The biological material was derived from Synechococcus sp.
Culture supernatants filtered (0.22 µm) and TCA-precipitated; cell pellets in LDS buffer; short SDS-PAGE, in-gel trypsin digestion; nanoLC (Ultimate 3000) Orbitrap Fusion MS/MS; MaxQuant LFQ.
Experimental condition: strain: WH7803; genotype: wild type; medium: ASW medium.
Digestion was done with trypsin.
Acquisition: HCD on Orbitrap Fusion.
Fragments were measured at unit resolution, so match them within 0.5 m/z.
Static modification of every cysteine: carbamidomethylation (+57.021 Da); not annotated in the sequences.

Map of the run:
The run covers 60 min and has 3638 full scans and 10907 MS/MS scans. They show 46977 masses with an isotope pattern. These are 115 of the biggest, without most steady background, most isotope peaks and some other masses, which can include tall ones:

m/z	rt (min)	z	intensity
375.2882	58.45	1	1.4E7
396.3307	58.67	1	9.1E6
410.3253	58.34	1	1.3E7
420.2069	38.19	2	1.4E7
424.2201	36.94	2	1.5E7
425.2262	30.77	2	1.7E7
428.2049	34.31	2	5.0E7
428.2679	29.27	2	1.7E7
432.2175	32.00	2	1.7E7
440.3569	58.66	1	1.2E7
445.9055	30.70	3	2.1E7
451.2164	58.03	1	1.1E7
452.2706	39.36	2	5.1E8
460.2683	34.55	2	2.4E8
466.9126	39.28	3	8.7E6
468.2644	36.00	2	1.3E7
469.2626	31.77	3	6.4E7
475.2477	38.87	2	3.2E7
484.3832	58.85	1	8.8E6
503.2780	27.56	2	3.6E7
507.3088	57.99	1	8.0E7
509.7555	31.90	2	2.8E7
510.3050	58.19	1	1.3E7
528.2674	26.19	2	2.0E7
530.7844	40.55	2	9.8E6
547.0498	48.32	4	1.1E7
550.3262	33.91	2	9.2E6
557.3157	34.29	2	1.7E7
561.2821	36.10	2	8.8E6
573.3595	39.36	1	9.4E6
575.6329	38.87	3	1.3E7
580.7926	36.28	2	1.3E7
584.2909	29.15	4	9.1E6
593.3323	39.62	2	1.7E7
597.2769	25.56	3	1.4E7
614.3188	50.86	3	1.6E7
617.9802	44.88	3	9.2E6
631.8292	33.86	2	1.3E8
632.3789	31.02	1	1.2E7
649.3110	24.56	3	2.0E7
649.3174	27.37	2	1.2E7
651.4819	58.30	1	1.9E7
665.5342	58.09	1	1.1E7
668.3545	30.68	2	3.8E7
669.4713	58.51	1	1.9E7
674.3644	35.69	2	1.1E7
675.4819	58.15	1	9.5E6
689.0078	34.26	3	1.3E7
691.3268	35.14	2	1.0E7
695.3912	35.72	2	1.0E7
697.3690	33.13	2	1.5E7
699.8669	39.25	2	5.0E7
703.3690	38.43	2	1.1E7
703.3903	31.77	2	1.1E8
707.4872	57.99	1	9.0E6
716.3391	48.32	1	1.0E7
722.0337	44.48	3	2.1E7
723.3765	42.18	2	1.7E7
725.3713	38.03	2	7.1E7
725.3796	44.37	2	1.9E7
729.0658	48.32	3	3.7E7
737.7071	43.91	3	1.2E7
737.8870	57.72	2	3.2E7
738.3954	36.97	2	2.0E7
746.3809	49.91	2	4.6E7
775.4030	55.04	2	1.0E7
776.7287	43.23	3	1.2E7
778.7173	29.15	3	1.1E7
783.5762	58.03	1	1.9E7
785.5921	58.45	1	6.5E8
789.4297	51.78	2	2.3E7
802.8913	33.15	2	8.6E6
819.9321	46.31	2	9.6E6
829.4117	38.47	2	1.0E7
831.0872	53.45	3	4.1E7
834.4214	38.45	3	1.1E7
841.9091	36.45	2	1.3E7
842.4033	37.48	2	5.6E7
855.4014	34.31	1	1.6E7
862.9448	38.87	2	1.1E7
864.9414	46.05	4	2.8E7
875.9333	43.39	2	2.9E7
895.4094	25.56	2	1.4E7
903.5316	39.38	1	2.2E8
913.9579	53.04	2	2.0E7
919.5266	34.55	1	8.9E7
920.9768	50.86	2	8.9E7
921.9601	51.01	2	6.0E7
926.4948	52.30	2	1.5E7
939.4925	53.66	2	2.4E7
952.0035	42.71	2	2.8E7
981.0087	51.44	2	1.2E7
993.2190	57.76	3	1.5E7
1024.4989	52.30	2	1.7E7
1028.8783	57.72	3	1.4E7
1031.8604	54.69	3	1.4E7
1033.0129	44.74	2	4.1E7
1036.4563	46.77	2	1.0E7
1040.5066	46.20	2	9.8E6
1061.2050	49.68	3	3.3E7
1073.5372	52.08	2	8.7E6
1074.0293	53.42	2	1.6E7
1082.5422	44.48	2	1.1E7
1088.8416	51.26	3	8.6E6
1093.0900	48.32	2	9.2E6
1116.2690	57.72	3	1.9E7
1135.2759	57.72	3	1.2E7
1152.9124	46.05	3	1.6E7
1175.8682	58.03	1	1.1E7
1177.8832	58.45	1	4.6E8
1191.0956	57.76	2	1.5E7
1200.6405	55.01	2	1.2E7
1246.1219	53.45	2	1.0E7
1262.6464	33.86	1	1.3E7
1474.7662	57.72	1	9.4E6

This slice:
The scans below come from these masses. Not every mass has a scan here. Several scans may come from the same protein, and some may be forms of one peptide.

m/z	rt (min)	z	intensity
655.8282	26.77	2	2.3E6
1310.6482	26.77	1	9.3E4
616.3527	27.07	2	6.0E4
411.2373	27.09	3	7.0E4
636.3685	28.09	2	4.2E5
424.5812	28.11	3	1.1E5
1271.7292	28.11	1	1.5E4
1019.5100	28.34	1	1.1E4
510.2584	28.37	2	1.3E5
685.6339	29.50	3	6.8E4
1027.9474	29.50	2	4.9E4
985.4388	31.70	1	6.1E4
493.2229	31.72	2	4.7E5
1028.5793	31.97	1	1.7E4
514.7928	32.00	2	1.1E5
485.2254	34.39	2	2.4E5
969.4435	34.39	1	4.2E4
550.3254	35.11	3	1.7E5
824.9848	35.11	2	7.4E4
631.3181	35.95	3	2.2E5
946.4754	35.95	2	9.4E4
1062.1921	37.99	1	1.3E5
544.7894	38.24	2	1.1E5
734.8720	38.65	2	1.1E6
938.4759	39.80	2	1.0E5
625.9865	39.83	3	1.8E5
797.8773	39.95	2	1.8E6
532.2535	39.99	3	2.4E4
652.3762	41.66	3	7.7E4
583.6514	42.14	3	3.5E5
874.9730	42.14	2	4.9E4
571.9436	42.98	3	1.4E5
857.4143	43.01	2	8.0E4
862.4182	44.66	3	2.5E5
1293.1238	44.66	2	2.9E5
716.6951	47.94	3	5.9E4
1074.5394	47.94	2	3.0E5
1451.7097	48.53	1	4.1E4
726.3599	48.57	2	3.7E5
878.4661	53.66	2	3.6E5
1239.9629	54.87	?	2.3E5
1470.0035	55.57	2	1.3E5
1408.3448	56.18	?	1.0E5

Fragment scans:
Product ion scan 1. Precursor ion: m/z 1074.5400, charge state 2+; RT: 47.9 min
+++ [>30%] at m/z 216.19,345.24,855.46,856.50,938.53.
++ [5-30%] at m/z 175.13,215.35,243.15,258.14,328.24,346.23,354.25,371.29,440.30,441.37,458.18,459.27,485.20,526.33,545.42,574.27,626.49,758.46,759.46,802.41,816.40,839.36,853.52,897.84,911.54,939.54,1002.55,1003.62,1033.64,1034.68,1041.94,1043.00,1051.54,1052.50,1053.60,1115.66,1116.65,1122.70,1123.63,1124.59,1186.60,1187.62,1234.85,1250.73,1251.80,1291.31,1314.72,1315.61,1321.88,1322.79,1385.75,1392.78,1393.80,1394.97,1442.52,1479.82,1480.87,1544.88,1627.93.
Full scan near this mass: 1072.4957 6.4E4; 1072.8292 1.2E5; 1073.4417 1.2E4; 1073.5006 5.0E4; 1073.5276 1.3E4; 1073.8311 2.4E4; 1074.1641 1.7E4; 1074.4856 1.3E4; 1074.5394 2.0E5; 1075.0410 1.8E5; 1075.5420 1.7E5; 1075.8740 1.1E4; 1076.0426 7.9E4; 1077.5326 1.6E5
Sequences that fit:
1) SQELFSAAQALM[+15.9949]PGGVSSPVR [very strong]
Interpreted peaks: 855.46 -> y9 | 216.19 -> b2 | 856.50 -> y9 isotope | 345.24 -> b3 | 458.18 -> b4 or y4 | 1002.55 -> y10 | 1003.62 -> y10 isotope | 354.25 -> y3-17 | 1186.60 -> y12 | 328.24 -> b3-17 | 545.42 -> y5 | 1115.66 -> y11 | 371.29 -> y3 | 441.37 -> b4-17 or y4-17 | 1314.72 -> y13 | 1187.62 -> y12 isotope | 1033.64 -> b10 | 816.40 -> b8-18 | 1385.75 -> y14 | 758.46 -> y8 | 175.13 -> y1 | 626.49 -> y6-18

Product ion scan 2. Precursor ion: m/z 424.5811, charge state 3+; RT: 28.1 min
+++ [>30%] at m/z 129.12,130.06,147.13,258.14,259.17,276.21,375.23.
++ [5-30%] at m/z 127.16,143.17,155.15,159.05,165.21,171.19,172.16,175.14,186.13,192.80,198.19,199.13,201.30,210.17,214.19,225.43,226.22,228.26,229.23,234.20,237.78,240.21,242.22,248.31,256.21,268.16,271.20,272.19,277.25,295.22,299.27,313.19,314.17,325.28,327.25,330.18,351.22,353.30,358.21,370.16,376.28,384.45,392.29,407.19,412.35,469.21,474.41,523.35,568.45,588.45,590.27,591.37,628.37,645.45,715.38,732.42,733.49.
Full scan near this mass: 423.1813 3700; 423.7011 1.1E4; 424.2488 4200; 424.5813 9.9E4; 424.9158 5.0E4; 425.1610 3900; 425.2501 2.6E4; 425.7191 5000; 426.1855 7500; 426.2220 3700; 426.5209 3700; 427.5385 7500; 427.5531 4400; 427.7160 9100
Sequences that fit:
1) LKAVQSGNVVEK [very strong]
Interpreted peaks: 129.12 -> y1-18 | 258.14 -> y2-18 | 147.13 -> y1 | 375.23 -> y3 | 276.21 -> y2 | 313.19 -> b3 | 242.22 -> b2 | 412.35 -> b4 | 474.41 -> y4 | 732.42 -> y7 | 214.19 -> a2 | 645.45 -> y6 | 523.35 -> b5-17 | 588.45 -> y5 | 376.28 -> y3 isotope | 628.37 -> y6-17 | 715.38 -> y7-17 | 237.78 -> y4(2+)

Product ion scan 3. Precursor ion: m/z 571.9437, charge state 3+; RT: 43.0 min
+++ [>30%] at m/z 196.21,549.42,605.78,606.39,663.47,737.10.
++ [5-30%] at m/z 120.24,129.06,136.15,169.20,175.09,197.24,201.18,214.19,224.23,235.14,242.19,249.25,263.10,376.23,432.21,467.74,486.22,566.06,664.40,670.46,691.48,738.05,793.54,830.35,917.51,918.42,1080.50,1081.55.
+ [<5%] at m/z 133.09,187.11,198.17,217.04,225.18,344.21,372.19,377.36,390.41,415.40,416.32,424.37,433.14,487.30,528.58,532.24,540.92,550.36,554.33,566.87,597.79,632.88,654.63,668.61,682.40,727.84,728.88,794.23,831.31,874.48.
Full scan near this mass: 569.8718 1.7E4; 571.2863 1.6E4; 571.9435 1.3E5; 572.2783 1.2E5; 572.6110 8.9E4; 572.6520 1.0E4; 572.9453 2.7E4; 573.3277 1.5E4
Sequences that fit:
1) QIFDLYSCVRPCR [very strong]
Interpreted peaks: 737.10 -> y11(2+) | 605.78 -> y9(2+) | 663.47 -> y10(2+) | 549.42 -> y8(2+) | 214.19 -> a2 | 917.51 -> y7-17 | 120.24 -> imm(F) | 467.74 -> y7(2+) | 432.21 -> y3 | 566.06 -> precursor-18(3+) | 175.09 -> y1 | 136.15 -> imm(Y) | 670.46 -> y5-17 | 1080.50 -> y8-17 | 224.23 -> b2-18 | 793.54 -> y12(2+) | 242.19 -> b2 | 918.42 -> y7-17 isotope | 1081.55 -> y8-17 isotope | 372.19 -> b3-17 | 433.14 -> y3 isotope | 424.37 -> y6(2+)

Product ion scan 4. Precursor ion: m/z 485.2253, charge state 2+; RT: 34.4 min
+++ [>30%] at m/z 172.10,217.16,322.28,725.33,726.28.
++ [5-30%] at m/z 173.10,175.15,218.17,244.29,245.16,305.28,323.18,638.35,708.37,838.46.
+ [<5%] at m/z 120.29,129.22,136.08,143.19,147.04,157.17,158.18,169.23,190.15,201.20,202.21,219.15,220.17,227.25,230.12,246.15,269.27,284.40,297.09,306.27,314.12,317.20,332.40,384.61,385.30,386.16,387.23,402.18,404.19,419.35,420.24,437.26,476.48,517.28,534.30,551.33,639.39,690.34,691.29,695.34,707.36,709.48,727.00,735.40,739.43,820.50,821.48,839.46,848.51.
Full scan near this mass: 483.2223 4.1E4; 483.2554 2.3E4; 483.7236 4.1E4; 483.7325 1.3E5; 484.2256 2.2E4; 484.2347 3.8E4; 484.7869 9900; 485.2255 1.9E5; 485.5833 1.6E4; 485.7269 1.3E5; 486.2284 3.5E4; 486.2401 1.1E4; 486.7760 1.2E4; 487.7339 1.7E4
Sequences that fit:
1) MISSNDFR [very strong]
Interpreted peaks: 217.16 -> a2 | 725.33 -> y6 | 322.28 -> y2 | 726.28 -> y6 isotope | 838.46 -> y7 | 175.15 -> y1 | 638.35 -> y5 | 245.16 -> b2 | 708.37 -> y6-17 | 305.28 -> y2-17 | 158.18 -> y1-17 | 839.46 -> y7 isotope | 707.36 -> y6-18 | 551.33 -> y4 | 639.39 -> y5 isotope | 534.30 -> y4-17 | 420.24 -> y3-17 | 709.48 -> y6-17 isotope | 157.17 -> y1-18 | 820.50 -> y7-18 | 437.26 -> y3

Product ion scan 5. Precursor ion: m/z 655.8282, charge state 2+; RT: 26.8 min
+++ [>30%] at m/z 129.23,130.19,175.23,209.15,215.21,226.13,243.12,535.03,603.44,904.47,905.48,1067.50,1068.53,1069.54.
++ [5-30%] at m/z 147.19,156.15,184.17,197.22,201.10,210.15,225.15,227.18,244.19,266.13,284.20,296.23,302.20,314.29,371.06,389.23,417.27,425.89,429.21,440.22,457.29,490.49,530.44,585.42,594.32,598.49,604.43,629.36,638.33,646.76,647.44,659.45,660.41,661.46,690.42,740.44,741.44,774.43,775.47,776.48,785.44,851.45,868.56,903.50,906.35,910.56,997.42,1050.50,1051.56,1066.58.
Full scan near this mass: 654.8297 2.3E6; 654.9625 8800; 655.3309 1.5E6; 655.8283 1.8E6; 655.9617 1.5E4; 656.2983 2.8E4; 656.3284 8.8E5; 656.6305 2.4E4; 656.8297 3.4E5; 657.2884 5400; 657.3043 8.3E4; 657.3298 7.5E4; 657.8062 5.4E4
Sequences that fit:
1) ELAEQHYGVHK [very strong]
Interpreted peaks: 1068.53 -> y9 | 215.21 -> a2 | 603.44 -> y5 | 243.12 -> b2 | 1069.54 -> y9 isotope | 535.03 -> y9(2+) | 266.13 -> y2-18 | 740.44 -> y6 | 284.20 -> y2 | 851.45 -> y7-17 | 440.22 -> y4 | 147.19 -> y1 | 225.15 -> b2-18 | 646.76 -> precursor-18(2+) | 604.43 -> y5 isotope | 997.42 -> y8 | 1051.56 -> y9-17 | 296.23 -> b3-18 | 868.56 -> y7 | 690.42 -> b6-18 | 302.20 -> y5(2+) | 314.29 -> b3 | 1050.50 -> y9-18

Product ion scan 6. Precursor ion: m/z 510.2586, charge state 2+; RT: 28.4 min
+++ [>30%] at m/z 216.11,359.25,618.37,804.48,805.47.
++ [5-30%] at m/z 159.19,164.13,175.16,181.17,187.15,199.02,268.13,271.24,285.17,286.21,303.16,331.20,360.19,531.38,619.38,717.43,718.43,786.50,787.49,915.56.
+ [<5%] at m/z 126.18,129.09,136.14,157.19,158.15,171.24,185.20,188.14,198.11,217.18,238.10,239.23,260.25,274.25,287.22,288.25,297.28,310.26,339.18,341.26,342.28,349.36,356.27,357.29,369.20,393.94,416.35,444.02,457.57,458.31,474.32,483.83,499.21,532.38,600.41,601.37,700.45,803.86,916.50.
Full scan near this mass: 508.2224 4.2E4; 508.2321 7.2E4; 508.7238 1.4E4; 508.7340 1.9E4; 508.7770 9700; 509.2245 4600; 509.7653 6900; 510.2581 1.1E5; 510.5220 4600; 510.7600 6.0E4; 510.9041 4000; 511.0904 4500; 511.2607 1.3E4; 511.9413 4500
Sequences that fit:
1) SQSVSGDAIR [very strong]
Interpreted peaks: 804.48 -> y8 | 618.37 -> y6 | 216.11 -> b2 | 805.47 -> y8 isotope | 359.25 -> y3 | 717.43 -> y7 | 285.17 -> b3-18 | 175.16 -> y1 | 619.38 -> y6 isotope | 531.38 -> y5 | 303.16 -> b3 | 199.02 -> b2-17 | 718.43 -> y7 isotope | 915.56 -> y9-17 | 786.50 -> y8-18 | 360.19 -> y3 isotope | 271.24 -> y2-17 | 916.50 -> y9-17 isotope | 158.15 -> y1-17 | 198.11 -> b2-18 | 600.41 -> y6-18 | 532.38 -> y5 isotope | 157.19 -> y1-18 | 288.25 -> y2 | 474.32 -> y4 | 342.28 -> y3-17 | 700.45 -> y7-17 | 341.26 -> y3-18

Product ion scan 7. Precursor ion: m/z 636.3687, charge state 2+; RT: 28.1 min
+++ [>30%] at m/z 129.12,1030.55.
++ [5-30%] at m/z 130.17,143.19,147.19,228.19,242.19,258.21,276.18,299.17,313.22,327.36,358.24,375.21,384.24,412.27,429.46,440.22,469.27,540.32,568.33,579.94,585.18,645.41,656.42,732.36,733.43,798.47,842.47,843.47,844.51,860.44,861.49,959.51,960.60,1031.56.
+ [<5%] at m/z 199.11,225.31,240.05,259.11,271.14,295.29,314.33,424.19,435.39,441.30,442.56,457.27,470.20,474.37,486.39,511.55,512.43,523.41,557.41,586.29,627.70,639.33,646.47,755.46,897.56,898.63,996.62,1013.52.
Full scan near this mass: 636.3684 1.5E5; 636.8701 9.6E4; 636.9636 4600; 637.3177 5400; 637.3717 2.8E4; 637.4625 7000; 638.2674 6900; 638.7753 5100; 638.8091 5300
Same neutral mass as scan 2, in a different charge state and at about the same time. The peaks in common include scan 2's b3, b4, y1, y2, y3, y4, y6 and y7.
Sequences that fit:
1) LKAVQSGNVVEK [very strong]
Interpreted peaks: 129.12 -> y1-18 | 1030.55 -> y10 | 959.51 -> y9 | 1031.56 -> y10 isotope | 732.36 -> y7 | 242.19 -> b2 | 843.47 -> y8-17 | 313.22 -> b3 | 860.44 -> y8 | 276.18 -> y2 | 258.21 -> y2-18 | 579.94 -> y11(2+) | 960.60 -> y9 isotope | 147.19 -> y1 | 375.21 -> y3 | 798.47 -> b8 | 358.24 -> y3-17 | 844.51 -> y8-17 isotope | 645.41 -> y6 | 733.43 -> y7 isotope | 540.32 -> b5 | 861.49 -> y8 isotope | 842.47 -> y8-18 | 412.27 -> b4 | 384.24 -> a4 | 656.42 -> a7 | 897.56 -> b9 | 457.27 -> y4-17 | 1013.52 -> y10-17 | 996.62 -> b10 | 295.29 -> b3-18 | 646.47 -> y6 isotope | 512.43 -> a5 | 225.31 -> b2-17 | 474.37 -> y4 | 523.41 -> b5-17

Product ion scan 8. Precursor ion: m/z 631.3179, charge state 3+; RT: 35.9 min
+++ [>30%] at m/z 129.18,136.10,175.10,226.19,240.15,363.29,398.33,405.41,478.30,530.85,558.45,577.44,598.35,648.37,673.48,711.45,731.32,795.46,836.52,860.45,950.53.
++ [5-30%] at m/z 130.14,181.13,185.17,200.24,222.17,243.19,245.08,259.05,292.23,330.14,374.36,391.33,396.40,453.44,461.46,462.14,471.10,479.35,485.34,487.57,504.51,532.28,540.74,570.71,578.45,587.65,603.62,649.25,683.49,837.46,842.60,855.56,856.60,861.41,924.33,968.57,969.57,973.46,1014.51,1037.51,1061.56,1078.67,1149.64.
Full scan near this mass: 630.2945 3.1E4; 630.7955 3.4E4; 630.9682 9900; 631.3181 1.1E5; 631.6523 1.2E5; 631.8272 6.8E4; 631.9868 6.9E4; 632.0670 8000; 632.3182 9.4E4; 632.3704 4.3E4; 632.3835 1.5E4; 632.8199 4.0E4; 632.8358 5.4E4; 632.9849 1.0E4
Sequences that fit:
1) EKPKGDSLLEM[+15.9949]AVDTSR [very strong]
Interpreted peaks: 648.37 -> y6 | 478.30 -> y4 | 577.44 -> y5 | 363.29 -> y3 | 175.10 -> y1 | 795.46 -> y7 | 398.33 -> y7(2+) | 855.56 -> b8 | 578.45 -> y5 isotope | 649.25 -> y6 isotope | 968.57 -> b9 | 479.35 -> y4 isotope | 1037.51 -> y9

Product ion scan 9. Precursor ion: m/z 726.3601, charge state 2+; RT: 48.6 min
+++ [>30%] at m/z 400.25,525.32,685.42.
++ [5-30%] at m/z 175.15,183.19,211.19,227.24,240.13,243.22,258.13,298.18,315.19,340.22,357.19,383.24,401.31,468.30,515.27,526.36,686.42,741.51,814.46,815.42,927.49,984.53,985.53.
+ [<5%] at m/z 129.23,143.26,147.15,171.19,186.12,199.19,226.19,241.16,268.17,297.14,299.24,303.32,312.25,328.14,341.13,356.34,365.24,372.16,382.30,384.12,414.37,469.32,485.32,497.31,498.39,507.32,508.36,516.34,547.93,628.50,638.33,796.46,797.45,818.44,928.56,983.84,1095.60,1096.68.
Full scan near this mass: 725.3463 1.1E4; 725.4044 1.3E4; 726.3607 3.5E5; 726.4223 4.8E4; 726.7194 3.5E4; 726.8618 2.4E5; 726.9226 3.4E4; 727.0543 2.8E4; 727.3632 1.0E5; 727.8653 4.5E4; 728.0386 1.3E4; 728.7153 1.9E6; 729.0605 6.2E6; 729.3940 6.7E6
Sequences that fit:
1) [-17.0265]-QVEQGLEGLDPQR [very strong]
Interpreted peaks: 400.25 -> y3 | 525.32 -> b5 | 685.42 -> y6 | 814.46 -> y7 | 984.53 -> y9 | 401.31 -> y3 isotope | 985.53 -> y9 isotope | 815.42 -> y7 isotope | 515.27 -> y4 | 175.15 -> y1 | 468.30 -> b4 | 340.22 -> b3 | 383.24 -> y3-17 | 211.19 -> b2 | 183.19 -> a2 | 686.42 -> y6 isotope | 526.36 -> b5 isotope | 927.49 -> y8 | 382.30 -> y3-18 | 507.32 -> b5-18 | 928.56 -> y8 isotope | 638.33 -> b6 | 516.34 -> y4 isotope | 312.25 -> a3 | 628.50 -> y5 | 384.12 -> y3-17 isotope | 303.32 -> y2 | 469.32 -> b4 isotope | 1095.60 -> y10-17

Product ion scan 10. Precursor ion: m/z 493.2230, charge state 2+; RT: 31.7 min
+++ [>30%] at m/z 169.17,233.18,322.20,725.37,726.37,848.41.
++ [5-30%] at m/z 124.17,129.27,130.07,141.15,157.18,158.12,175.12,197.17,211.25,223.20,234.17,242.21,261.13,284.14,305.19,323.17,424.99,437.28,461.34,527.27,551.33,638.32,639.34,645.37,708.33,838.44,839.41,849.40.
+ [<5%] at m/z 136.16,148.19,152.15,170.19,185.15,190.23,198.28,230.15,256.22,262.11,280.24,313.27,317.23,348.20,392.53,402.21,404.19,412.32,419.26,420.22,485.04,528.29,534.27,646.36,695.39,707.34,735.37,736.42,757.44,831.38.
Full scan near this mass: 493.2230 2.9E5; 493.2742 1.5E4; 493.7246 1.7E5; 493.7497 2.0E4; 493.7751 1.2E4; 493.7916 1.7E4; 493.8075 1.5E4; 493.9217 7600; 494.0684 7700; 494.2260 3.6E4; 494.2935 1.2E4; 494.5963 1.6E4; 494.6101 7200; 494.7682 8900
Against scan 4, the neutral mass is about 16.00 Da heavier. Recurring here: scan 4's y1, y2, y3, y4, y5, y6 and y7. Shifted by that mass: that scan's b2 to 261.13.
Sequences that fit:
1) M[+15.9949]ISSNDFR [very strong]
Interpreted peaks: 322.20 -> y2 | 725.37 -> y6 | 233.18 -> a2 | 726.37 -> y6 isotope | 175.12 -> y1 | 638.32 -> y5 | 838.44 -> y7 | 551.33 -> y4 | 261.13 -> b2 | 305.19 -> y2-17 | 708.33 -> y6-17 | 157.18 -> y1-18 | 839.41 -> y7 isotope | 639.34 -> y5 isotope | 437.28 -> y3 | 707.34 -> y6-18 | 534.27 -> y4-17 | 348.20 -> b3 | 419.26 -> y3-18

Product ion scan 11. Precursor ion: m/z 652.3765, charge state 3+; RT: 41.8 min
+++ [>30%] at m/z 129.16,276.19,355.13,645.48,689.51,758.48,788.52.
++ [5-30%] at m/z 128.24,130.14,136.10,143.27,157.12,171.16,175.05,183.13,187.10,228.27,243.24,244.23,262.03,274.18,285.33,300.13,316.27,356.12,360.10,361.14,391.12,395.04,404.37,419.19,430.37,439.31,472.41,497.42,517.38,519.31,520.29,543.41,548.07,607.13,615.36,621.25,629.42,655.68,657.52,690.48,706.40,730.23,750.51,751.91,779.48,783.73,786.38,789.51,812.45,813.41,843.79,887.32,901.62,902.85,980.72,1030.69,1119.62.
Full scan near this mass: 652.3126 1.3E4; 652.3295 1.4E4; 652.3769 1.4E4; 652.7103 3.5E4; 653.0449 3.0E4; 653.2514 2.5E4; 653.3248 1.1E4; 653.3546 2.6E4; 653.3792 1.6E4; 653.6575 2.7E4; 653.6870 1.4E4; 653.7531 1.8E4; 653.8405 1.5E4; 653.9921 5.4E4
Sequences that fit:
1) GIVKVGEEIEIVGIKDTR [very strong]
Interpreted peaks: 276.19 -> y2 | 788.52 -> y7 | 689.51 -> y6 | 901.62 -> y8 | 391.12 -> y3 | 1030.69 -> y9 | 812.45 -> b8 | 497.42 -> b5 | 779.48 -> y14(2+) | 157.12 -> y1-18 | 789.51 -> y7 isotope | 171.16 -> b2 | 519.31 -> y4 | 615.36 -> y5-17 | 175.05 -> y1 | 843.79 -> y15(2+) | 730.23 -> y13(2+)

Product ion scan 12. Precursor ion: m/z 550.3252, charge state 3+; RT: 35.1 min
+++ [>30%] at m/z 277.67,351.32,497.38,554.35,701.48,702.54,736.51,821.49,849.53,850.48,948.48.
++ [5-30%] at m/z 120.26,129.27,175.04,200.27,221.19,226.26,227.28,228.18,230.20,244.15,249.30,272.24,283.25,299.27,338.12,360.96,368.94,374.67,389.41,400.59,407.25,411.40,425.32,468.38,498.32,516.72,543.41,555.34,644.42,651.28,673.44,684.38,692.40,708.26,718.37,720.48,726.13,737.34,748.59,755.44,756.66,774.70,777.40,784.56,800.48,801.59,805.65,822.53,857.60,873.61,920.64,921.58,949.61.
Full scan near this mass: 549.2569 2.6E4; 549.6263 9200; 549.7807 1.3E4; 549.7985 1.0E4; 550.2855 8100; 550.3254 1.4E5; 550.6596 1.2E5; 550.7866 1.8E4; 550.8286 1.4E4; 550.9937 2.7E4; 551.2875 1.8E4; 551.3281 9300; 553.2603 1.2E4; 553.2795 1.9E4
Sequences that fit:
1) TPLRPGGGIVFGPKPR [very strong]
Interpreted peaks: 701.48 -> y6 | 554.35 -> y5 | 849.53 -> b9 | 736.51 -> b8 | 497.38 -> y4 | 277.67 -> y5(2+) | 702.54 -> y6 isotope | 351.32 -> y6(2+) | 948.48 -> b10 | 850.48 -> b9 isotope | 774.70 -> y15(2+) | 800.48 -> y7 | 368.94 -> b8(2+) | 249.30 -> y4(2+) | 555.34 -> y5 isotope | 726.13 -> y14(2+) | 425.32 -> b9(2+) | 272.24 -> y2 | 120.26 -> imm(F) | 949.61 -> b10 isotope | 175.04 -> y1 | 801.59 -> y7 isotope | 737.34 -> b8 isotope | 283.25 -> b5(2+) | 498.32 -> y4 isotope | 684.38 -> y6-17 | 468.38 -> b4 | 718.37 -> b8-18

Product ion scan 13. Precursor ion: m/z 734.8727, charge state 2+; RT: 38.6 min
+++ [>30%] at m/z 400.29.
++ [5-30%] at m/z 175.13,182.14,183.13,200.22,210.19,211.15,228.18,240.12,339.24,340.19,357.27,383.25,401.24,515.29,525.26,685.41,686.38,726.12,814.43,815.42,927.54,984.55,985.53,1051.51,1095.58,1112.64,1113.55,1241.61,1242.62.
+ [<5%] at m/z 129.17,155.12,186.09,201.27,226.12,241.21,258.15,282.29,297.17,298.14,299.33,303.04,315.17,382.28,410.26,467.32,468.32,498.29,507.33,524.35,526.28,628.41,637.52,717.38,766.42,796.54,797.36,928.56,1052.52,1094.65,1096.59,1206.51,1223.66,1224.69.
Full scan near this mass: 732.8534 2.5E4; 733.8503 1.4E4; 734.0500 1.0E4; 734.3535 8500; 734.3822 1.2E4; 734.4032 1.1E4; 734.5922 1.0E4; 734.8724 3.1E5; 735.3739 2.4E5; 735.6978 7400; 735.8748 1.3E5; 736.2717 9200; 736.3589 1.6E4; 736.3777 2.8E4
Relative to scan 9, the neutral mass is about 17.03 Da heavier. The peaks in common include that scan's y1, y3, y4, y5, y6, y7, y8 and y9. Shifted by that mass: scan 9's b2 to 228.18, b3 to 357.27.
Sequences that fit:
1) QVEQGLEGLDPQR [very strong]
Interpreted peaks: 400.29 -> y3 | 984.55 -> y9 | 685.41 -> y6 | 200.22 -> a2 | 814.43 -> y7 | 401.24 -> y3 isotope | 1241.61 -> y11 | 985.53 -> y9 isotope | 175.13 -> y1 | 525.26 -> b5-17 | 1242.62 -> y11 isotope | 383.25 -> y3-17 | 726.12 -> precursor-18(2+) | 1112.64 -> y10 | 686.38 -> y6 isotope | 1051.51 -> b10-18 | 228.18 -> b2 | 210.19 -> b2-18 | 339.24 -> b3-18 | 1095.58 -> y10-17 | 515.29 -> y4 | 815.42 -> y7 isotope | 357.27 -> b3 | 927.54 -> y8 | 1113.55 -> y10 isotope | 468.32 -> b4-17 | 382.28 -> y3-18 | 928.56 -> y8 isotope | 1096.59 -> y10-17 isotope | 796.54 -> y7-18 | 766.42 -> b7-18 | 467.32 -> b4-18 | 498.29 -> y4-17 | 1223.66 -> y11-18 | 524.35 -> b5-18 | 526.28 -> b5-17 isotope | 1094.65 -> y10-18 | 628.41 -> y5

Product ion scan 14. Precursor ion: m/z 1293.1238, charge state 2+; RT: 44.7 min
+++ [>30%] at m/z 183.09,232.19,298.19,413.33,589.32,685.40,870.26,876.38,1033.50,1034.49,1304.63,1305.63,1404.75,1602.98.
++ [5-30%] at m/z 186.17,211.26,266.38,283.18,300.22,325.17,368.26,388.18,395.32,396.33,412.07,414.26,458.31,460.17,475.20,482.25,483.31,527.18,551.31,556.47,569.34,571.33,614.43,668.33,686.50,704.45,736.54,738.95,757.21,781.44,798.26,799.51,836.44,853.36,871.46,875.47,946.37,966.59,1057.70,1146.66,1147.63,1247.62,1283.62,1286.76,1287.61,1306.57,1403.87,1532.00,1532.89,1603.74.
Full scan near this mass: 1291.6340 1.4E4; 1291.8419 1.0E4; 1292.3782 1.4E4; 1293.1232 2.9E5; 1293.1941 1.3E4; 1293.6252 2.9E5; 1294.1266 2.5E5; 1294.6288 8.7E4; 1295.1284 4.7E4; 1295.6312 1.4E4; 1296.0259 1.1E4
Sequences that fit:
1) ANPISDSNAIAQVGTISAGNDEEVGR [very strong]
Interpreted peaks: 1033.50 -> y10 | 589.32 -> y5 | 1305.63 -> y13 isotope | 1304.63 -> y13 | 685.40 -> b7 | 870.26 -> b9 | 232.19 -> y2 | 1602.98 -> y16 | 686.50 -> b7 isotope | 483.31 -> b5 | 1403.87 -> y14 | 799.51 -> b8 | 186.17 -> b2 | 283.18 -> b3 | 396.33 -> b4 | 875.47 -> y8 | 1247.62 -> y12 | 781.44 -> b8-18 | 1146.66 -> y11 | 668.33 -> b7-17 | 966.59 -> b10-17 | 460.17 -> y4 | 571.33 -> y5-18 | 1287.61 -> y13-17 | 946.37 -> y9 | 704.45 -> y6 | 853.36 -> b9-17 | 368.26 -> a4

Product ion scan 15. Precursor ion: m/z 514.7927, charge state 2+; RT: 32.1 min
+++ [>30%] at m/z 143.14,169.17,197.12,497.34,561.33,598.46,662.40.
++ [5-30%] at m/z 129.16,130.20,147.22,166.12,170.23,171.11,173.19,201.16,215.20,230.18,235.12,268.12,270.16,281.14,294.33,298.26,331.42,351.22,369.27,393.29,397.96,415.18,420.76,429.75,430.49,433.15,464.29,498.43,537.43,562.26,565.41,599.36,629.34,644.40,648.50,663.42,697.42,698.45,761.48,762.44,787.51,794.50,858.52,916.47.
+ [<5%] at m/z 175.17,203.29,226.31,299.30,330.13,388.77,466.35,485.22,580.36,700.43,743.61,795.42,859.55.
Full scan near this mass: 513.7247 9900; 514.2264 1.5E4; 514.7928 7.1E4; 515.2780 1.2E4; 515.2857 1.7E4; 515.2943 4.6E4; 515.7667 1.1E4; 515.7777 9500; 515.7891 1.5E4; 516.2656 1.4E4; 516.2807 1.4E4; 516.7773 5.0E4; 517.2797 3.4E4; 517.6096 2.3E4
Sequences that fit:
1) AVPVTPAVM[+15.9949]K [very strong]
Interpreted peaks: 662.40 -> y6 | 561.33 -> y5 | 143.14 -> a2 | 129.16 -> y1-18 | 663.42 -> y6 isotope | 294.33 -> y2 | 562.26 -> y5 isotope | 429.75 -> y8(2+) | 761.48 -> y7 | 393.29 -> y3 | 858.52 -> y8 | 171.11 -> b2 | 268.12 -> b3 | 420.76 -> y8-18(2+) | 147.22 -> y1 | 464.29 -> y4 | 644.40 -> y6-18 | 537.43 -> a6 | 565.41 -> b6 | 859.55 -> y8 isotope

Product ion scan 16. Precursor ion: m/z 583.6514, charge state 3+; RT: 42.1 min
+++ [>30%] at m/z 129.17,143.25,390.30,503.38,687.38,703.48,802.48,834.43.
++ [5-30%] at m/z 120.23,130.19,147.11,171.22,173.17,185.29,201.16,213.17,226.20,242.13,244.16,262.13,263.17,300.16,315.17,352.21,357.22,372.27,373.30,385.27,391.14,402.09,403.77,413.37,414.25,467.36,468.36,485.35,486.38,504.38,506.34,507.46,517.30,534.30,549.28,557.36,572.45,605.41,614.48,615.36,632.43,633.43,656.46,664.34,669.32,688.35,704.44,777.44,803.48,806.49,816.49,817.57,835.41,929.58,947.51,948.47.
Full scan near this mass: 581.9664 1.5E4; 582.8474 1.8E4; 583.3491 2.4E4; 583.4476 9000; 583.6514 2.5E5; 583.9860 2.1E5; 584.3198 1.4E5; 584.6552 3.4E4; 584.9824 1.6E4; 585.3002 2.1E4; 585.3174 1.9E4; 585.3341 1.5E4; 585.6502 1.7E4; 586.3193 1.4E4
Sequences that fit:
1) GIDKASDFLVAEIKDK [very strong]
Interpreted peaks: 703.48 -> y6 | 834.43 -> b8 | 129.17 -> y1-18 | 802.48 -> y7 | 687.38 -> b7 | 503.38 -> y4 | 143.25 -> a2 | 390.30 -> y3 | 947.51 -> b9 | 704.44 -> y6 isotope | 632.43 -> y5 | 262.13 -> y2 | 120.23 -> imm(F) | 835.41 -> b8 isotope | 244.16 -> y2-18 | 948.47 -> b9 isotope | 688.35 -> b7 isotope | 803.48 -> y7 isotope | 171.22 -> b2 | 485.35 -> b5 | 147.11 -> y1 | 372.27 -> y3-18 | 669.32 -> b7-18 | 633.43 -> y5 isotope | 504.38 -> y4 isotope | 352.21 -> y6(2+) | 467.36 -> b5-18 | 572.45 -> b6 | 391.14 -> y3 isotope

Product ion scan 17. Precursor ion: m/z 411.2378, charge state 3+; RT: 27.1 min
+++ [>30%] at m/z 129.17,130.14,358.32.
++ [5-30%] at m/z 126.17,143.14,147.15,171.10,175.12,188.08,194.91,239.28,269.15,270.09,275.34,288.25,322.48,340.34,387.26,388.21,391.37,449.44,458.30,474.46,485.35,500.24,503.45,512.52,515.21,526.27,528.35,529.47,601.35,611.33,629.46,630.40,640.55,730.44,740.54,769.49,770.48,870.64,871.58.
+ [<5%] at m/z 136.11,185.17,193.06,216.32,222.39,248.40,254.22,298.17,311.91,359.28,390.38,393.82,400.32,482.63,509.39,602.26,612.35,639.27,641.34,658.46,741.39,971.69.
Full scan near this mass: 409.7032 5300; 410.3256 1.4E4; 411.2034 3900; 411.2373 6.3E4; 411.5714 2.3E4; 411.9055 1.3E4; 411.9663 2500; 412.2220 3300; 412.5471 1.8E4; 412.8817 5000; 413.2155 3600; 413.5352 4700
Sequences that fit:
1) NTTERLELKK [strong]
Interpreted peaks: 358.32 -> b6(2+) | 129.17 -> y1-18 | 147.15 -> y1 | 769.49 -> y6-17 | 188.08 -> a2 | 275.34 -> y2 | 388.21 -> y3 | 458.30 -> y7(2+) | 770.48 -> y6-17 isotope | 393.82 -> y6(2+)

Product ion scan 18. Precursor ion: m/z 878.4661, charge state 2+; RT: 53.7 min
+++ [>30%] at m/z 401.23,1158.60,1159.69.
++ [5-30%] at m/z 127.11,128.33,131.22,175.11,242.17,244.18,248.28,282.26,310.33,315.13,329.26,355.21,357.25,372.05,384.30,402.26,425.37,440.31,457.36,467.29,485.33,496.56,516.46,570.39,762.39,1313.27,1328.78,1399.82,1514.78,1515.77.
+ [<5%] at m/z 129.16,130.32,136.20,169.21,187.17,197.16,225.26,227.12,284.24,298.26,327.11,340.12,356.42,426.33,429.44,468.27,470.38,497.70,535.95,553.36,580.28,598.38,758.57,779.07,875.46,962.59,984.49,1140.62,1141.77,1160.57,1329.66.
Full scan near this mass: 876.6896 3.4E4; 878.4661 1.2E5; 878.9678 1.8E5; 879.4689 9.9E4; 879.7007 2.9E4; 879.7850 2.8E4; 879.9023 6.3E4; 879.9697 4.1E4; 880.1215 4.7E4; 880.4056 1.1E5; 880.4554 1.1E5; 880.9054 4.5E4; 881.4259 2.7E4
Sequences that fit:
1) LQDAGIPVSLFVDPER [very strong]
Interpreted peaks: 1158.60 -> y10 | 401.23 -> y3 | 1159.69 -> y10 isotope | 357.25 -> b3 | 175.11 -> y1 | 242.17 -> b2 | 1328.78 -> y12 | 402.26 -> y3 isotope | 457.36 -> a5 | 1399.82 -> y13 | 570.39 -> a6 | 762.39 -> y6 | 329.26 -> a3 | 485.33 -> b5 | 1514.78 -> y14 | 467.29 -> b5-18 | 384.30 -> y3-17 | 580.28 -> b6-18 | 962.59 -> y8 | 1329.66 -> y12 isotope | 1141.77 -> b11 | 1140.62 -> y10-18 | 875.46 -> y7 | 598.38 -> b6 | 225.26 -> b2-17 | 340.12 -> b3-17

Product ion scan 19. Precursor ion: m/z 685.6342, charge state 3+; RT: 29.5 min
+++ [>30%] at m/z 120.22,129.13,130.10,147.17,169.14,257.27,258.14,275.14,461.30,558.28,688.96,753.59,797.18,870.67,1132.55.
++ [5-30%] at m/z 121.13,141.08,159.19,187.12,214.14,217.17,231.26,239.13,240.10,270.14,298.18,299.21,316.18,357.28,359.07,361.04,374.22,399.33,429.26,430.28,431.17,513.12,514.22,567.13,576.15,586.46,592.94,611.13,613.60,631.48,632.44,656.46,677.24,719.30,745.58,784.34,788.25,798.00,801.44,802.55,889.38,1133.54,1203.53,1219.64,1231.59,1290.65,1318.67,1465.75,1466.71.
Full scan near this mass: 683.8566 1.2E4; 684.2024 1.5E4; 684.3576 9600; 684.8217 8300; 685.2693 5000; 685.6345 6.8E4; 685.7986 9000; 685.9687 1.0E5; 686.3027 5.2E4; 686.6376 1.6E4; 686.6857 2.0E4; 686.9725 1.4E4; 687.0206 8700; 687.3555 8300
Sequences that fit:
1) EGEFSEDQSRDAQDSVQK [very strong]
Interpreted peaks: 797.18 -> y14(2+) | 258.14 -> y2-17 | 120.22 -> imm(F) | 257.27 -> y2-18 | 130.10 -> y1-17 | 688.96 -> y12(2+) | 147.17 -> y1 | 169.14 -> b2-18 | 129.13 -> y1-18 | 870.67 -> y15(2+) | 461.30 -> y4 | 558.28 -> y5-18 or y10-18(2+) | 275.14 -> y2 | 753.59 -> y13(2+) | 567.13 -> y10(2+) | 631.48 -> y11(2+) | 298.18 -> b3-18 | 231.26 -> y4(2+) | 187.12 -> b2 | 357.28 -> y3-17 | 576.15 -> y5 | 316.18 -> b3 | 159.19 -> a2 | 374.22 -> y3

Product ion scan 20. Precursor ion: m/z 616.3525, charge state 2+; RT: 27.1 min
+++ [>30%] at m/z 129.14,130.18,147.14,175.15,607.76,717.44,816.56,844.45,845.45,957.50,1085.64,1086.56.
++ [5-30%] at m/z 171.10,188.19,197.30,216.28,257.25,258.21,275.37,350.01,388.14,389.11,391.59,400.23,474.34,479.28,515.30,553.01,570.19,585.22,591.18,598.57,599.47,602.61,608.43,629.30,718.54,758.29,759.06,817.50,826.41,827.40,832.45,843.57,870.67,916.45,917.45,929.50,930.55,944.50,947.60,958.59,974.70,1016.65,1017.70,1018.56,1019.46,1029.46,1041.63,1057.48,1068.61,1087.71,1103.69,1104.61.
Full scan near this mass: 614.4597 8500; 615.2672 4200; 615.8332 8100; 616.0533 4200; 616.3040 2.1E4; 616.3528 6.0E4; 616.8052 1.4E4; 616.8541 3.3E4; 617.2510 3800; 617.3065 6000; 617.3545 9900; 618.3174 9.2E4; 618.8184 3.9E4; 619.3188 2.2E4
Sequences that fit:
1) NTTERLELKK [strong]
Interpreted peaks: 129.14 -> y1-18 | 844.45 -> b7 | 957.50 -> b8 | 607.76 -> precursor-18(2+) | 1085.64 -> b9 | 845.45 -> b7 isotope | 147.14 -> y1 | 1086.56 -> b9 isotope | 827.40 -> b7-17 | 1016.65 -> y8 | 275.37 -> y2 | 929.50 -> a8 | 188.19 -> a2 | 958.59 -> b8 isotope | 1017.70 -> y8 isotope | 1068.61 -> b9-17 | 257.25 -> y2-18 | 826.41 -> b7-18 | 585.22 -> b5-17 | 479.28 -> b8(2+) | 1057.48 -> a9

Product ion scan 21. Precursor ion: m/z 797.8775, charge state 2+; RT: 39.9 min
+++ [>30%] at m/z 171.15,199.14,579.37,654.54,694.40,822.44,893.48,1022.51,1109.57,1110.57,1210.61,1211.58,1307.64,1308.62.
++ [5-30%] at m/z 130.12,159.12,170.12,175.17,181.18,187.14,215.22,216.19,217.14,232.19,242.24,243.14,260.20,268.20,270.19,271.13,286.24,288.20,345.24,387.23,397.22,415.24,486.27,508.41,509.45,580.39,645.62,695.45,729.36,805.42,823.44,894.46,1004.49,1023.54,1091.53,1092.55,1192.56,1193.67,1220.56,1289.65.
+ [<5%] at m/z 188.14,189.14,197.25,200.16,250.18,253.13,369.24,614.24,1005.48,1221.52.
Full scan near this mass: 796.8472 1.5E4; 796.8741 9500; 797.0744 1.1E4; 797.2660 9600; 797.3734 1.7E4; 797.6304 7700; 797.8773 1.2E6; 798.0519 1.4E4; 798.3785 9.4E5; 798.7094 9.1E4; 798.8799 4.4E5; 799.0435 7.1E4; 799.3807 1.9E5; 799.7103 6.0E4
Sequences that fit:
1) WTPTSEAQDAYIGR [very strong]
Interpreted peaks: 1307.64 -> y12 | 1109.57 -> y10 | 579.37 -> y5 | 893.48 -> y8 | 1308.62 -> y12 isotope | 1210.61 -> y11 | 1110.57 -> y10 isotope | 822.44 -> y7 | 694.40 -> y6 | 654.54 -> y12(2+) | 1211.58 -> y11 isotope | 1022.51 -> y9 | 894.46 -> y8 isotope | 508.41 -> y4 | 232.19 -> y2 | 260.20 -> a2 | 271.13 -> b2-17 | 215.22 -> y2-17 | 288.20 -> b2 | 823.44 -> y7 isotope | 1023.54 -> y9 isotope | 580.39 -> y5 isotope | 345.24 -> y3 | 175.17 -> y1 | 695.45 -> y6 isotope | 1091.53 -> y10-18 | 1192.56 -> y11-18 | 270.19 -> b2-18 | 805.42 -> y7-17 | 486.27 -> b4 | 1289.65 -> y12-18 | 1004.49 -> y9-18 | 509.45 -> y4 isotope

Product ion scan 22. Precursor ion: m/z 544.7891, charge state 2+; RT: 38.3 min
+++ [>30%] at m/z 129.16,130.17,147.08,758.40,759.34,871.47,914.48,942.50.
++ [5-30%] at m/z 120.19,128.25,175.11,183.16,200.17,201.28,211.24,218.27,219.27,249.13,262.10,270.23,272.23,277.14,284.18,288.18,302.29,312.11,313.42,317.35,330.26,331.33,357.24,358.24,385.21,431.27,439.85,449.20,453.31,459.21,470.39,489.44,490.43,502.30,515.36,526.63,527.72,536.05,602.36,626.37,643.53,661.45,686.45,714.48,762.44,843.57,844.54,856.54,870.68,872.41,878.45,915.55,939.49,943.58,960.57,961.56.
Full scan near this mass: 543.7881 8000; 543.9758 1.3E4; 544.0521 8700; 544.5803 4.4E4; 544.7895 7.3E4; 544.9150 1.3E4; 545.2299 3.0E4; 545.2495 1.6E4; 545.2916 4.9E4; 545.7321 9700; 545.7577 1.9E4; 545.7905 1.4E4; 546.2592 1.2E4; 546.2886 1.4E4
Sequences that fit:
1) [-17.0265]-QVFERDIAK [strong]
Interpreted peaks: 758.40 -> b6 | 129.16 -> y1-18 | 759.34 -> b6 isotope | 871.47 -> b7 | 147.08 -> y1 | 942.50 -> b8 | 218.27 -> y2 | 183.16 -> a2 | 943.58 -> b8 isotope | 120.19 -> imm(F) | 331.33 -> y3 | 960.57 -> y8-17 | 358.24 -> b3 | 489.44 -> y8(2+) | 626.37 -> b5-17 | 439.85 -> y7(2+) | 872.41 -> b7 isotope | 200.17 -> y2-18 | 961.56 -> y8-17 isotope | 714.48 -> y6-17 | 878.45 -> y7 | 459.21 -> a4 | 536.05 -> precursor-18(2+) | 330.26 -> a3 | 211.24 -> b2 | 602.36 -> y5 | 643.53 -> b5

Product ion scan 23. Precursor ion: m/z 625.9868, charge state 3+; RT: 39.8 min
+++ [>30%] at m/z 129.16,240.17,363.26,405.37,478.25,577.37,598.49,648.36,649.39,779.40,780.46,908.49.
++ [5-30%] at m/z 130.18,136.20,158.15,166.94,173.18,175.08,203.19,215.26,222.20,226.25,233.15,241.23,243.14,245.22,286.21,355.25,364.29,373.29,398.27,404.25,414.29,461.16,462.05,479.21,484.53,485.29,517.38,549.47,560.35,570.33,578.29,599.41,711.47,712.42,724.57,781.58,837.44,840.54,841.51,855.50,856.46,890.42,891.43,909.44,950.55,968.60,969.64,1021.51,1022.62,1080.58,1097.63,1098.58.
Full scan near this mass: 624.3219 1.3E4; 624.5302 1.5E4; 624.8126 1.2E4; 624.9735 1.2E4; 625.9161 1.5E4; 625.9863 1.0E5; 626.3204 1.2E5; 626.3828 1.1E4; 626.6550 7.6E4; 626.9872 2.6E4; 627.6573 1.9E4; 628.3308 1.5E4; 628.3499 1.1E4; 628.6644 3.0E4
Against scan 8, this peptide measures about 15.99 Da lighter. The peaks in common include that scan's b8, b9, y1, y3, y4, y5 and y6. Moved by the same mass: that scan's y7 to 779.40, y9 to 1021.51.
Sequences that fit:
1) EKPKGDSLLEMAVDTSR [very strong]
Interpreted peaks: 648.36 -> y6 | 779.40 -> y7 | 577.37 -> y5 | 363.26 -> y3 | 478.25 -> y4 | 780.46 -> y7 isotope | 908.49 -> y8 | 649.39 -> y6 isotope | 175.08 -> y1 | 578.29 -> y5 isotope | 855.50 -> b8 | 909.44 -> y8 isotope | 479.21 -> y4 isotope | 837.44 -> b8-18 | 1097.63 -> b10 | 1021.51 -> y9 | 364.29 -> y3 isotope | 950.55 -> b9-18 | 968.60 -> b9 | 1098.58 -> b10 isotope | 1022.62 -> y9 isotope | 158.15 -> y1-17 | 549.47 -> b10(2+) | 856.46 -> b8 isotope | 355.25 -> b3 | 560.35 -> y5-17

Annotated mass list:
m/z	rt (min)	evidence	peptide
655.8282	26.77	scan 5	ELAEQHYGVHK
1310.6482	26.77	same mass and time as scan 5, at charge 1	ELAEQHYGVHK
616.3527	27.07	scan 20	NTTERLELKK
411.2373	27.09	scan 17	NTTERLELKK
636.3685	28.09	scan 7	LKAVQSGNVVEK
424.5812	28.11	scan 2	LKAVQSGNVVEK
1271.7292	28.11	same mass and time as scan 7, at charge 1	LKAVQSGNVVEK
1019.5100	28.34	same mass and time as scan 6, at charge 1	SQSVSGDAIR
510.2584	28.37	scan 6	SQSVSGDAIR
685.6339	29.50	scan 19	EGEFSEDQSRDAQDSVQK
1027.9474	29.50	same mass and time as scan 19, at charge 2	EGEFSEDQSRDAQDSVQK
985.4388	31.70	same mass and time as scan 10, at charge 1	M[+15.9949]ISSNDFR
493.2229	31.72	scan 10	M[+15.9949]ISSNDFR
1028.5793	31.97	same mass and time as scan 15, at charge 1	AVPVTPAVM[+15.9949]K
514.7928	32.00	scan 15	AVPVTPAVM[+15.9949]K
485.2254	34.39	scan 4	MISSNDFR
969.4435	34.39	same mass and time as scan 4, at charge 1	MISSNDFR
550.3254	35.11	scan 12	TPLRPGGGIVFGPKPR
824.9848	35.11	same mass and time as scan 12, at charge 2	TPLRPGGGIVFGPKPR
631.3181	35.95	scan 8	EKPKGDSLLEM[+15.9949]AVDTSR
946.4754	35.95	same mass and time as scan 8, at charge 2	EKPKGDSLLEM[+15.9949]AVDTSR
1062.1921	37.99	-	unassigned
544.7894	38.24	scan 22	[-17.0265]-QVFERDIAK
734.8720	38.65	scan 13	QVEQGLEGLDPQR
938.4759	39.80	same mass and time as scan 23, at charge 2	EKPKGDSLLEMAVDTSR
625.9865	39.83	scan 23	EKPKGDSLLEMAVDTSR
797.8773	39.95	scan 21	WTPTSEAQDAYIGR
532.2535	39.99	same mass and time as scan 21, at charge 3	WTPTSEAQDAYIGR
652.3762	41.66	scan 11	GIVKVGEEIEIVGIKDTR
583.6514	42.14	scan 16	GIDKASDFLVAEIKDK
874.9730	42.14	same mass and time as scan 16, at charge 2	GIDKASDFLVAEIKDK
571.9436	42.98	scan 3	QIFDLYSCVRPCR
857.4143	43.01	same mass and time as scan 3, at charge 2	QIFDLYSCVRPCR
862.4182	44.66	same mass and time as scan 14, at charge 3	ANPISDSNAIAQVGTISAGNDEEVGR
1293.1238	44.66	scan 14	ANPISDSNAIAQVGTISAGNDEEVGR
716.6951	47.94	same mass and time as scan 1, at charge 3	SQELFSAAQALM[+15.9949]PGGVSSPVR
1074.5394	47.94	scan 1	SQELFSAAQALM[+15.9949]PGGVSSPVR
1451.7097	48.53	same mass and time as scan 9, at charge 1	[-17.0265]-QVEQGLEGLDPQR
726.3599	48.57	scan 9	[-17.0265]-QVEQGLEGLDPQR
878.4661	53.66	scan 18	LQDAGIPVSLFVDPER
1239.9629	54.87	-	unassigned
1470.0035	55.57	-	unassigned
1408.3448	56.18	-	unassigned